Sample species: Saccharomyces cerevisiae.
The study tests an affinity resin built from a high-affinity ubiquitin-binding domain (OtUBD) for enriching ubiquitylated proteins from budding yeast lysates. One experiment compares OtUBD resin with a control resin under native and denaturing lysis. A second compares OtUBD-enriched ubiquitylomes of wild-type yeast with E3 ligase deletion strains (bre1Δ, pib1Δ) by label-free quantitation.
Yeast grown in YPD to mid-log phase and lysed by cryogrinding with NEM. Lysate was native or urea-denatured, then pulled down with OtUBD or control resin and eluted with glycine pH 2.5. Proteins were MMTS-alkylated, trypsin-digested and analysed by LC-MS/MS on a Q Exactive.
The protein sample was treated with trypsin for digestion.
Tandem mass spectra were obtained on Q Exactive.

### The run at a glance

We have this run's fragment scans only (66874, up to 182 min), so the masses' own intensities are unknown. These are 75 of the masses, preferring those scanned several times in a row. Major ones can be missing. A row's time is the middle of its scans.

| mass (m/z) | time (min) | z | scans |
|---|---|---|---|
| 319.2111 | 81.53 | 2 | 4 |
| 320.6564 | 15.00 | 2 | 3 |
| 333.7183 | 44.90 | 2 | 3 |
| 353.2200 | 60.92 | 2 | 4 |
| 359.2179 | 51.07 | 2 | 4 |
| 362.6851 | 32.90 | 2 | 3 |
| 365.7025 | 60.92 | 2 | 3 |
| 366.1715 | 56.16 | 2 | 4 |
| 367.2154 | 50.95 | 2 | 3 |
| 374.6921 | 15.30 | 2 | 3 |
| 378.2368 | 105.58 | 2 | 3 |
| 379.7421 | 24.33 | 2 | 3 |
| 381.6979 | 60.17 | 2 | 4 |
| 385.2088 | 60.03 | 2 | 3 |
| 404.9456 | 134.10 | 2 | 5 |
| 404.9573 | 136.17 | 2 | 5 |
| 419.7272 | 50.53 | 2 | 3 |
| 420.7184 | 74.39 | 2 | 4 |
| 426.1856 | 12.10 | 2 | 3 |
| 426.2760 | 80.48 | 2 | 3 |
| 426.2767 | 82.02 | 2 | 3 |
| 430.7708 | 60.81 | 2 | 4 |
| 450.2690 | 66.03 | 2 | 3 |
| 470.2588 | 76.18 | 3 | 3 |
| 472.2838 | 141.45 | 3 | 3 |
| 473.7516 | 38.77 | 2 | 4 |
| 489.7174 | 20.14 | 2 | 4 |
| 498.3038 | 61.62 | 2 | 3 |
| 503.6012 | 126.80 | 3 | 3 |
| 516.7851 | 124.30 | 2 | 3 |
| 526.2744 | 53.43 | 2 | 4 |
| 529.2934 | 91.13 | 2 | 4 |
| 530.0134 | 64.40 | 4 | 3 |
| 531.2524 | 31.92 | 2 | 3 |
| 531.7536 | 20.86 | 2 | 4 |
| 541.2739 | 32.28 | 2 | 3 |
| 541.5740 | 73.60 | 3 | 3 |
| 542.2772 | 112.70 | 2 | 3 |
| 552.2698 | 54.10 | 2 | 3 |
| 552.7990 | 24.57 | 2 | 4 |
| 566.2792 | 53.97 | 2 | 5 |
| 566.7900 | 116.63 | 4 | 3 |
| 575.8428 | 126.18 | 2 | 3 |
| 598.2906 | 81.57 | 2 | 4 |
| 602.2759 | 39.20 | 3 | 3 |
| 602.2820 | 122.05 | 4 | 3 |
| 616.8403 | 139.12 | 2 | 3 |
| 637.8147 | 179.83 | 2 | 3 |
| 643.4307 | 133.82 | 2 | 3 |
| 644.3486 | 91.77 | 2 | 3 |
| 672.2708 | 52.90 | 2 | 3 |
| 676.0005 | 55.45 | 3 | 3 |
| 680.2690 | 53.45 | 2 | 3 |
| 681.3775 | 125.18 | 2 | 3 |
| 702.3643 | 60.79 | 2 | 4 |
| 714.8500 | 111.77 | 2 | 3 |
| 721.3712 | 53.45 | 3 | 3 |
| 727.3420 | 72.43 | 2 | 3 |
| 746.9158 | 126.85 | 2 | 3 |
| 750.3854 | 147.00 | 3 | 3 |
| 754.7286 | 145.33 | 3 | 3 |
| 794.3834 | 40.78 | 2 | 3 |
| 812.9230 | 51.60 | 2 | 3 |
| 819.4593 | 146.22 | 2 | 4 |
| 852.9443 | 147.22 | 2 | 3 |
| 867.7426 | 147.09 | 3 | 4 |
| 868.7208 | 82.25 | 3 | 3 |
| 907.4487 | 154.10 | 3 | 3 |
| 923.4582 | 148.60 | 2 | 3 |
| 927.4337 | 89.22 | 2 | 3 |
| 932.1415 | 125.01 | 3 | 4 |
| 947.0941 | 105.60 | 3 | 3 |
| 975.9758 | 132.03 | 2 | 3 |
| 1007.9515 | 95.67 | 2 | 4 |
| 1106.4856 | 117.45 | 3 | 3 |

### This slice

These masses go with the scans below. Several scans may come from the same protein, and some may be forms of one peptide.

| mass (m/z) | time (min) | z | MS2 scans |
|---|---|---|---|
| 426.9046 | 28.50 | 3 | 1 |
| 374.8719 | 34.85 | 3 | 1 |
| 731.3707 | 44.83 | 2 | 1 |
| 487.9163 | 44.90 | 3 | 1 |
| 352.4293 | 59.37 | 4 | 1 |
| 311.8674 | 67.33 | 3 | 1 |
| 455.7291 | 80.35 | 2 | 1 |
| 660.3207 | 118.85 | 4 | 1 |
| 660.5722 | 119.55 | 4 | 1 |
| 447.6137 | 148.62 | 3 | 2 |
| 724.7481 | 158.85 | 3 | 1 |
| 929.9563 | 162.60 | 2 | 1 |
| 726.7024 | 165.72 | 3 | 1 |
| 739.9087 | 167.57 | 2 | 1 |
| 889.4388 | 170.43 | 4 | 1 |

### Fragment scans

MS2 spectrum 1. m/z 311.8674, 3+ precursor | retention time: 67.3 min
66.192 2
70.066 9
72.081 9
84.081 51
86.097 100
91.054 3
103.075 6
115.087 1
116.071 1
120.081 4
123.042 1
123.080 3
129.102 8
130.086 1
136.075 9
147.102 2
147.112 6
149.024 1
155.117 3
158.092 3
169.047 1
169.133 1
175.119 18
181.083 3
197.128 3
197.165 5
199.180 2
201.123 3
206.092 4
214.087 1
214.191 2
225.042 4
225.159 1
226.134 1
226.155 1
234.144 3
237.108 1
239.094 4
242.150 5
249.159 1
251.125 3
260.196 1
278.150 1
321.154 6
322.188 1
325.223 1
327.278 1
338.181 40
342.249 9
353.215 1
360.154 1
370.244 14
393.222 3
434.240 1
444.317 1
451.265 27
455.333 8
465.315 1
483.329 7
Interpreted peaks:
imm. L/I	86.097
imm. K-NH3	84.081
y2	338.181
y3	451.265
y1	175.119
b4	370.244
imm. Y	136.075
a4	342.249
a5	455.333
b5	483.329
y2-NH3	321.154
internal-IGA	242.150
y1-NH3	158.092
a2	214.191
b4-NH3	353.215
y3-NH3	434.240
b5-H2O	465.315
y3++	226.134
b2-NH3	225.159
Candidate: KIGALLYR
ID confidence: 0.99
Runners-up: none close
From: Clathrin heavy chain (CHC1, P22137)

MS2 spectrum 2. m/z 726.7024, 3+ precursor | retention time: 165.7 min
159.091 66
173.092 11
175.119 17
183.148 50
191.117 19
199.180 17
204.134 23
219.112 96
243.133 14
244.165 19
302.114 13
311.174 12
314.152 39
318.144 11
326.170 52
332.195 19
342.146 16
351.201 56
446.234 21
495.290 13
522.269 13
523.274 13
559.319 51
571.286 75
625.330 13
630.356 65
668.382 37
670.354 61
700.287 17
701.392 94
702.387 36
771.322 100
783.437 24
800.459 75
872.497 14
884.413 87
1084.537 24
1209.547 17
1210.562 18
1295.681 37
Interpreted peaks:
b7	771.322
b8	884.413
y5	571.286
imm. W	159.091
y6	670.354
y3	351.201
internal-PID	326.170
y7	783.437
y9	1084.537
y2	204.134
b6	700.287
internal-PIDWL	625.330
Candidate: C[Methylthio]VVHTNALPIDWLVGYFGK
ID confidence: 0.99
Runners-up: none close
From: Clathrin heavy chain (CHC1, P22137)

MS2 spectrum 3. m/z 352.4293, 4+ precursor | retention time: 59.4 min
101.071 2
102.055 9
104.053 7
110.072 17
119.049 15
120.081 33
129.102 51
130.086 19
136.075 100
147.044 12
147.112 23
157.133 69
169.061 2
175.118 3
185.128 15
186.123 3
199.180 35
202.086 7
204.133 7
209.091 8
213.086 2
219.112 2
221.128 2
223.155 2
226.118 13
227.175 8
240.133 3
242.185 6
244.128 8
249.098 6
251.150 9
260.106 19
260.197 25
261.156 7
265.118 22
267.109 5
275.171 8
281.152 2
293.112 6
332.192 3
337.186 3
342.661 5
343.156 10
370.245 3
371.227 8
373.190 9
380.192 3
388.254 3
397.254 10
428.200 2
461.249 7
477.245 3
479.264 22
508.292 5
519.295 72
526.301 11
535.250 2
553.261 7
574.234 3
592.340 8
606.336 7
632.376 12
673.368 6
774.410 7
Interpreted peaks:
imm. Y	136.075
y1-H2O	129.102
imm. F	120.081
y2	260.197
y1	147.112
a2	265.118
y1-NH3	130.086
imm. H	110.072
y4	526.301
y3	397.254
imm. E	102.055
y6	774.410
b2	293.112
y2-H2O	242.185
y5	673.368
y4-H2O	508.292
y5++	337.186
internal-EHL	380.192
Candidate: YEPDKTFEHLK
ID confidence: 0.99
Runners-up: none close
From: Clathrin heavy chain (CHC1, P22137)

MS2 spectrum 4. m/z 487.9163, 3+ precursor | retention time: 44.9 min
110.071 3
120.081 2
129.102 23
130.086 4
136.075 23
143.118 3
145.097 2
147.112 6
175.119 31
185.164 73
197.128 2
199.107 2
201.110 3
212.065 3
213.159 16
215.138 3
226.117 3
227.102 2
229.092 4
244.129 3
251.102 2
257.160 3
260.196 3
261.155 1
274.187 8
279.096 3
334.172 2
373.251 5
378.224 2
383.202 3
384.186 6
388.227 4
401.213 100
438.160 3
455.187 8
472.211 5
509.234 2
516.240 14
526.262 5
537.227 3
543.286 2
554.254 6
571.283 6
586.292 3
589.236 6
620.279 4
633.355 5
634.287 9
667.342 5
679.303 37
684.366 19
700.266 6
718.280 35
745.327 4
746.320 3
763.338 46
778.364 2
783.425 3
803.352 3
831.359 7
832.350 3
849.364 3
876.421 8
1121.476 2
Interpreted peaks:
y3	401.213
a2	185.164
y5	679.303
y1	175.119
imm. Y	136.075
b6	684.366
b2	213.159
y4	516.240
y3-NH3	384.186
b10-NH3++	571.283
internal-KDNN	472.211
b6-NH3	667.342
internal-NN	229.092
internal-YD	279.096
internal-KD	244.129
b7	783.425
y3-H2O	383.202
y3++	201.110
y9	1121.476
internal-PE	227.102
b6-NH3++	334.172
internal-PE-CO	199.107
internal-YD-CO	251.102
y6	778.364
Candidate: IVKDNNVYDPER
ID confidence: 0.99
Runners-up: none close
From: Clathrin heavy chain (CHC1, P22137)

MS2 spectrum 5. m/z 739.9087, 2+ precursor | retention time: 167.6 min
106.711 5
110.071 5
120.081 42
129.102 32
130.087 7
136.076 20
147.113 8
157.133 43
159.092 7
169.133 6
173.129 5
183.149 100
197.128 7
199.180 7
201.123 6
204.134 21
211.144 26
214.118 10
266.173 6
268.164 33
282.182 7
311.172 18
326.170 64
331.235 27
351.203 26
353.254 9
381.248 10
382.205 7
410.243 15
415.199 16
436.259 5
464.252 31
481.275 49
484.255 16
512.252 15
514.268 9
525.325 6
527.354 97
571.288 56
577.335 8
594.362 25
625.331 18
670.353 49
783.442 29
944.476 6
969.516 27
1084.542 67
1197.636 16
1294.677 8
Relative to scan 2, this peptide measures about 699.28 Da lighter. Shared peaks include that scan's y2, y3, y5, y6, y7 and y9.
Interpreted peaks:
y9	1084.542
internal-PID	326.170
y5	571.288
y6	670.353
a2	157.133
imm. F	120.081
y1-H2O	129.102
y7	783.442
y8	969.516
y3	351.203
y2	204.134
imm. Y	136.076
internal-PIDWL	625.331
internal-IDW	415.199
y10	1197.636
internal-PIDW	512.252
y4	514.268
y1	147.113
y11	1294.677
imm. W	159.092
b3	282.182
y1-NH3	130.087
Candidate: ALPIDWLVGYFGK
ID confidence: 0.99
Runners-up: none close
From: Clathrin heavy chain (CHC1, P22137)

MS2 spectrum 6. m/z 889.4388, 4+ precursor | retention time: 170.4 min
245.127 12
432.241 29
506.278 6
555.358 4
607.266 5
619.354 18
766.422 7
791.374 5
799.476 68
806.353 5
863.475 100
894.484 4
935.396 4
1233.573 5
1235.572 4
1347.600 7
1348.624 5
Interpreted peaks:
y7	863.475
y7-CH4SO	799.476
y7++	432.241
y5	619.354
y4-NH3++	245.127
y6	766.422
y4	506.278
y5-CH4SO	555.358
Candidate: AEDPSNYENVIDIAEQAGKYEELIPFLLM[Oxidation]AR
ID confidence: 0.60
Runners-up: anything else [0.40]
From: Clathrin heavy chain (CHC1, P22137), if the peptide is right

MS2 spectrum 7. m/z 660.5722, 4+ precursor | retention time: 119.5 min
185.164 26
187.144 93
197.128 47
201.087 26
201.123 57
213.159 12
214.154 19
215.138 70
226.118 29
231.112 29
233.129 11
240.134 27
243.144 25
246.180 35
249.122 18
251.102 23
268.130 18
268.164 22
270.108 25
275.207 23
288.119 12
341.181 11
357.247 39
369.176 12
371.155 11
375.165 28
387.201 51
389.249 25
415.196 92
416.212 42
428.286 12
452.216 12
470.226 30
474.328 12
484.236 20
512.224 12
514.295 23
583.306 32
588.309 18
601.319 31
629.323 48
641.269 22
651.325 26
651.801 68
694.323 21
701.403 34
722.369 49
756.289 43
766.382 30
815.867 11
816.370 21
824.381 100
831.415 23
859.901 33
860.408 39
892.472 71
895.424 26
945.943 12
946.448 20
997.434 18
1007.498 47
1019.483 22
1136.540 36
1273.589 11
Interpreted peaks:
a2	187.144
b2	215.138
b2-H2O	197.128
y15++	860.408
b6-H2O	583.306
b6	601.319
internal-PYN	375.165
internal-AAP	240.134
y3	389.249
internal-AES-H2O	270.108
b8-H2O	831.415
y2	275.207
internal-PYNHE	641.269
b3-H2O	268.164
y14-NH3++	816.370
y17++	946.448
b5-H2O	484.236
internal-AES	288.119
internal-PYNH	512.224
internal-TAAP	341.181
Candidate: ITAESVFTAAPYNHENGIAC[Trioxidation]INKK
ID confidence: 0.30
Runners-up: anything else [0.70]
From: Clathrin heavy chain (CHC1, P22137), if the peptide is right

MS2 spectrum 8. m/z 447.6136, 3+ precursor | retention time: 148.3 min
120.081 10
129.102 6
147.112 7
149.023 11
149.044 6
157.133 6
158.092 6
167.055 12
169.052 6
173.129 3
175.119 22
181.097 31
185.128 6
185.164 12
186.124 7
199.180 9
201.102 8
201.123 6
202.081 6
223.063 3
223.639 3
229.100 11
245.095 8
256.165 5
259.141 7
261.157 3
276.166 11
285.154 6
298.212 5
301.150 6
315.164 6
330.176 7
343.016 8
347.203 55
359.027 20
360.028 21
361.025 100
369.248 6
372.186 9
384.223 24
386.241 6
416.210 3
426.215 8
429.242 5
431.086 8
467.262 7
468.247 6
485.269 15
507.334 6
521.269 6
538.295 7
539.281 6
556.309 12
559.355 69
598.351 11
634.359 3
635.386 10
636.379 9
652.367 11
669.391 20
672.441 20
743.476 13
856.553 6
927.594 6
Interpreted peaks:
y5	559.355
y3	347.203
y1	175.119
b7	669.391
y6	672.441
b5	485.269
y7	743.476
b7-NH3	652.367
y2	276.166
b6	598.351
internal-SNVA	372.186
b5-H2O	467.262
y3-NH3	330.176
y2-NH3	259.141
b5-NH3	468.247
y8	856.553
internal-SN	202.081
y9	927.594
y1-NH3	158.092
b2	201.123
internal-ALAL	369.248
internal-SNV	301.150
b3	315.164
internal-AL	185.128
internal-NVA	285.154
internal-AL-CO	157.133
internal-LAL	298.212
y4-NH3	429.242
internal-ALA	256.165
a2	173.129
y4++	223.639
Candidate: LSNVALALIVATR
ID confidence: 0.99
Runners-up: none close
From: Clathrin heavy chain (CHC1, P22137)

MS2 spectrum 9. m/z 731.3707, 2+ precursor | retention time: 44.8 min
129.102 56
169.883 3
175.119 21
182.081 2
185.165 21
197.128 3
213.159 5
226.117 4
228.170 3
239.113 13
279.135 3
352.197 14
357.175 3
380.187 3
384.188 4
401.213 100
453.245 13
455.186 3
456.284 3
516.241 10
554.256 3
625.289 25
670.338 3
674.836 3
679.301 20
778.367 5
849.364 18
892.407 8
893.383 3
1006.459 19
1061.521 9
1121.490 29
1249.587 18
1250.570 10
The same neutral mass as scan 4, at another charge and at about the same time. Shared peaks include that scan's b2, y1, y3, y4, y5, y6 and y9.
Interpreted peaks:
y3	401.213
y9	1121.490
y10++	625.289
a2	185.165
y1	175.119
y5	679.301
y8	1006.459
y10	1249.587
y4	516.241
b9	1061.521
y7	892.407
b2	213.159
y6	778.367
y3-NH3	384.188
internal-VK	228.170
y11++	674.836
b4	456.284
Candidate: IVKDNNVYDPER
ID confidence: 0.99
Runners-up: none close
From: Clathrin heavy chain (CHC1, P22137)

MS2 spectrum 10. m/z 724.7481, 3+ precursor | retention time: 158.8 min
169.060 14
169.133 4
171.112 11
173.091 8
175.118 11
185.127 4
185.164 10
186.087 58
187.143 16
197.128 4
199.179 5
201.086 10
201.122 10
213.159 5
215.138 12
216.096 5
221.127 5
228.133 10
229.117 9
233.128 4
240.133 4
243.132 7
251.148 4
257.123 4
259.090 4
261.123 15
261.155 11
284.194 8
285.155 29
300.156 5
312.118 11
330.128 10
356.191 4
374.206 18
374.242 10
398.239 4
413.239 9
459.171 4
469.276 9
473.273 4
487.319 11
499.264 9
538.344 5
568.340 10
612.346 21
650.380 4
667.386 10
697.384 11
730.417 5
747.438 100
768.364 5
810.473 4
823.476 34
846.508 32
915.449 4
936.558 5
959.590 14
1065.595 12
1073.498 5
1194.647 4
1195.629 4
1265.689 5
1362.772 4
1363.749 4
Interpreted peaks:
y6	747.438
b2	186.087
y7	846.508
b3	285.155
internal-PYI	374.206
internal-PY	261.123
y8	959.590
b2-NH3	169.060
internal-EI-CO	215.138
internal-AV	171.112
y2	261.155
b7	697.384
y4	487.319
internal-IS	201.122
y3	374.242
b6	568.340
internal-QV	228.133
internal-VL-CO	185.164
b5	469.276
internal-VE	229.117
internal-LAVE	413.239
internal-VLA	284.194
internal-EI	243.132
internal-VL	213.159
y6-NH3	730.417
internal-AVE	300.156
internal-SQ	216.096
internal-LA	185.127
b4	398.239
y12	1362.772
internal-VP	197.128
b12-H2O	1195.629
b8	810.473
y5	650.380
internal-PY-CO	233.128
internal-VP-CO	169.133
internal-IVPY	473.273
Candidate: GQVLAVEISTSQIVPYILNK
ID confidence: 0.99
Runners-up: none close
From: Clathrin heavy chain (CHC1, P22137)

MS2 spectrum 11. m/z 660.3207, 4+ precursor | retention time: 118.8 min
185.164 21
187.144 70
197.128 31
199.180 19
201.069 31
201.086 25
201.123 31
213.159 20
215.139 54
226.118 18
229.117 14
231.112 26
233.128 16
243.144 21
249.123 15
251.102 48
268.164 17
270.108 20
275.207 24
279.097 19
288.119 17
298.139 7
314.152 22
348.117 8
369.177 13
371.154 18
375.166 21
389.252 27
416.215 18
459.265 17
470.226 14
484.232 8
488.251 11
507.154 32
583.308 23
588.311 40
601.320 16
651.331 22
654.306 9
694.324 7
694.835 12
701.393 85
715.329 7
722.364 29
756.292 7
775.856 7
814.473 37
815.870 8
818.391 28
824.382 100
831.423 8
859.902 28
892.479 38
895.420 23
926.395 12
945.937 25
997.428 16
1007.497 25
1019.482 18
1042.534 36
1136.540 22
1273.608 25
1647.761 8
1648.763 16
Interpreted peaks:
y14++	824.382
a2	187.144
b2	215.139
y8	892.479
b2-H2O	197.128
y6	722.364
y15++	859.902
y3	389.252
internal-FT-H2O	231.112
y17++	945.937
y11	1273.608
internal-AE	201.086
y9	1007.497
y2	275.207
b6-H2O	583.308
y16++	895.420
y5	651.331
y10	1136.540
internal-PYN	375.166
internal-NK	243.144
internal-AES-H2O	270.108
y18++	1019.482
b3-H2O	268.164
internal-AES	288.119
b6	601.320
internal-FT	249.123
y14-NH3++	815.870
b8-H2O	831.423
b5-H2O	484.232
y14	1647.761
internal-PYNHEN[Deamidated]	756.292
y12++	694.324
y13++	775.856
Candidate: ITAESVFTAAPYNHEN[Deamidated]GIAC[Methylthio]INKK
ID confidence: 0.99
Runners-up: none close
From: Clathrin heavy chain (CHC1, P22137)

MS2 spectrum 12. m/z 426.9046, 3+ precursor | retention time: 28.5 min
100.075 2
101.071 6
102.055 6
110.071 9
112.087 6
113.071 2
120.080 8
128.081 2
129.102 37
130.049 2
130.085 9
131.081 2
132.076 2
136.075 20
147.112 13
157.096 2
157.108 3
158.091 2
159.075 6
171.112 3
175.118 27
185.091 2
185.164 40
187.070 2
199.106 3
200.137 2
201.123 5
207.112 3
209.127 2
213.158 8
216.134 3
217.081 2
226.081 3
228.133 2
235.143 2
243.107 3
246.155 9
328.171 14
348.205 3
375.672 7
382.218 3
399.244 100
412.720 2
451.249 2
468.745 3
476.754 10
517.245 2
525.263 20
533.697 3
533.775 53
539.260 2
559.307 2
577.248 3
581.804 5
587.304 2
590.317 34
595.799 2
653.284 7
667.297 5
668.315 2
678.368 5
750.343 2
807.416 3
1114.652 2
Interpreted peaks:
y8++	533.775
a2	185.164
y9++	590.317
y1	175.118
y8-NH3++	525.263
y7++	476.754
imm. H	110.071
b2	213.158
imm. E	102.055
imm. R-NH3	112.087
imm. Q	101.071
y9-NH3++	581.804
y5-NH3	678.368
internal-NQ	243.107
y5++	348.205
y1-H2O	157.108
y6-NH3	807.416
y1-NH3	158.091
internal-LN	228.133
y3-NH3	451.249
internal-LN-CO	200.137
Candidate: VLNQENIHRR
ID confidence: 0.99
Runners-up: none close
From: Clathrin heavy chain (CHC1, P22137)

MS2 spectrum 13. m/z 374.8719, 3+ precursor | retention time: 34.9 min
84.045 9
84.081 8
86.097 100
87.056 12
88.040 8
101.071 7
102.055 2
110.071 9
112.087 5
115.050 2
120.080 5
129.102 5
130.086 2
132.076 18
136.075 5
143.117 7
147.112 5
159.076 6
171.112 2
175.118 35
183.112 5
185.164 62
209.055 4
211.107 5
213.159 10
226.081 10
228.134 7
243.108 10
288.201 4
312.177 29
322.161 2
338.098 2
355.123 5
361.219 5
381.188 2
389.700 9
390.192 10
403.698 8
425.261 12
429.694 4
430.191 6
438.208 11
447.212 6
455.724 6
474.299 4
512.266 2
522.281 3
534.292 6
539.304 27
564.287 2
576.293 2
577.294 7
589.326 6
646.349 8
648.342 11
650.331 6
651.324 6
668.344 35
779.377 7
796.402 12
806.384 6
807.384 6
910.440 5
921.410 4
Compared with scan 12, this peptide measures about 156.10 Da lighter. Recurring here: that scan's b2 and y1. Moved by the same mass, divided by the ion's charge: that scan's y8++ to 455.724 (y7++ here), y9++ to 512.266 (y8++ here).
Interpreted peaks:
imm. L/I	86.097
a2	185.164
y1	175.118
y5	668.344
y2	312.177
y4	539.304
y6	796.402
y3	425.261
imm. N	87.056
b2	213.159
internal-NQ	243.108
y6-NH3++	390.192
imm. E-H2O	84.045
imm. H	110.071
y6-H2O++	389.700
internal-LN	228.134
y6-NH3	779.377
imm. Q	101.071
y5-H2O	650.331
y7-NH3++	447.212
y5-NH3	651.324
y7++	455.724
y7	910.440
imm. R-NH3	112.087
y4-NH3	522.281
imm. E	102.055
y8++	512.266
Candidate: VLNQENIHR
ID confidence: 0.99
Runners-up: none close
From: Clathrin heavy chain (CHC1, P22137)

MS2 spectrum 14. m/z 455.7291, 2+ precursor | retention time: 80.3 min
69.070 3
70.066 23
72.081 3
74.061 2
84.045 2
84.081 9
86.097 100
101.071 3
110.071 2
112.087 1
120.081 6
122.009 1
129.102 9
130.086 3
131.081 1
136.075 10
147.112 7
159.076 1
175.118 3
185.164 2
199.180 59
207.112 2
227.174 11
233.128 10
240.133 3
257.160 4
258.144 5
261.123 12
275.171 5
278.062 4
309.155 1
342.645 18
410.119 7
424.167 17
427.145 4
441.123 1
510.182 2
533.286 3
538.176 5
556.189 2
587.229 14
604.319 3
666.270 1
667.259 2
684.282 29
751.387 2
Interpreted peaks:
imm. L/I	86.097
a2	199.180
y5	684.282
imm. P	70.066
y5++	342.645
y3	424.167
y4	587.229
internal-PY	261.123
b2	227.174
internal-PY-CO	233.128
imm. Y	136.075
y1-H2O	129.102
imm. K-NH3	84.081
y1	147.112
internal-PYC[Methylthio]	410.119
internal-PYC[Methylthio]Q	538.176
y2-NH3	258.144
y2	275.171
internal-C[Methylthio]Q	278.062
y2-H2O	257.160
y1-NH3	130.086
imm. Q	101.071
y5-NH3	667.259
imm. Q-NH3	84.045
internal-YC[Methylthio]Q	441.123
Candidate: IIPYC[Methylthio]QK
ID confidence: 0.99
Runners-up: none close
From: Clathrin heavy chain (CHC1, P22137)

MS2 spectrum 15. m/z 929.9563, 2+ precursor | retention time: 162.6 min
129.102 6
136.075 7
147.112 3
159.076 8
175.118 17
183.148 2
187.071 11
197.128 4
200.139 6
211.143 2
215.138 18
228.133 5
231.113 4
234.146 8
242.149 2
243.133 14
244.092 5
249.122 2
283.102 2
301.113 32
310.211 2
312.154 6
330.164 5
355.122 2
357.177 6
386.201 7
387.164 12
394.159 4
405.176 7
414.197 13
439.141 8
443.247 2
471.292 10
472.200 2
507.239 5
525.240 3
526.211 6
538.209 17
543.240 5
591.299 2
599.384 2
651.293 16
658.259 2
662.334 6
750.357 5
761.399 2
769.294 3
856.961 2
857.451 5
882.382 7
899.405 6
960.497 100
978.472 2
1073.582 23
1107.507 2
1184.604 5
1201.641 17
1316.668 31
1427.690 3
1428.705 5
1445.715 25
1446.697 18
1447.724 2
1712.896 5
Interpreted peaks:
y8	960.497
b3	301.113
y11	1316.668
y12	1445.715
y9	1073.582
internal-LE-CO	215.138
y10	1201.641
y1	175.118
y4	538.209
y5	651.293
internal-LE	243.133
b4	414.197
b2	187.071
y3	439.141
a2	159.076
b8-NH3	882.382
a4	386.201
b8	899.405
b5-NH3	526.211
internal-NLE	357.177
internal-NL-CO	200.139
y6	750.357
internal-NL	228.133
internal-DQ	244.092
b5	543.240
y10-NH3	1184.604
b7-NH3	769.294
y12-H2O	1427.690
internal-QL	242.149
internal-PLV	310.211
b3-H2O	283.102
b6	658.259
internal-LP-CO	183.148
internal-LP	211.143
internal-NLED	472.200
Candidate: DANLEDQLPLVIVC[Methylthio]DR
ID confidence: 0.99
Runners-up: none close
From: Clathrin heavy chain (CHC1, P22137)

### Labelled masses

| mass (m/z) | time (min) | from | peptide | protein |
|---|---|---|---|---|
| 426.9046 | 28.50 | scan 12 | VLNQENIHRR | CHC1 |
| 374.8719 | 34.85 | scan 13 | VLNQENIHR | CHC1 |
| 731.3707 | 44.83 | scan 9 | IVKDNNVYDPER | CHC1 |
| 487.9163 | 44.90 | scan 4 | IVKDNNVYDPER | CHC1 |
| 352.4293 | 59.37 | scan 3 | YEPDKTFEHLK | CHC1 |
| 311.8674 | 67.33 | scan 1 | KIGALLYR | CHC1 |
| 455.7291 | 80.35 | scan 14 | IIPYC[Methylthio]QK | CHC1 |
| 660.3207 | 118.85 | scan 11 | ITAESVFTAAPYNHEN[Deamidated]GIAC[Methylthio]INKK | CHC1 |
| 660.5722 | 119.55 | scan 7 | ITAESVFTAAPYNHENGIAC[Trioxidation]INKK (only a guess) | CHC1, if the peptide is right |
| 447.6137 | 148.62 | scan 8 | LSNVALALIVATR | CHC1 |
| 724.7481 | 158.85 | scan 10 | GQVLAVEISTSQIVPYILNK | CHC1 |
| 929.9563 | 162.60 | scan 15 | DANLEDQLPLVIVC[Methylthio]DR | CHC1 |
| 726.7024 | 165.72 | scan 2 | C[Methylthio]VVHTNALPIDWLVGYFGK | CHC1 |
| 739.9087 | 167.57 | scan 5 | ALPIDWLVGYFGK | CHC1 |
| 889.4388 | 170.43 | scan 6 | AEDPSNYENVIDIAEQAGKYEELIPFLLM[Oxidation]AR (uncertain) | CHC1, if the peptide is right |

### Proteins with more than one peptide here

- Scans 1, 2, 3, 4, 5, 8, 9, 10, 11, 12, 13, 14 and 15: 12 peptides of Clathrin heavy chain (CHC1, P22137). These scans cover residues 304-360, 505-511, 645-663, 753-764, 771-786, 965-974, 1333-1343 and 1515-1522 of its 1653 residues. Scans 6 and 7 may belong here too.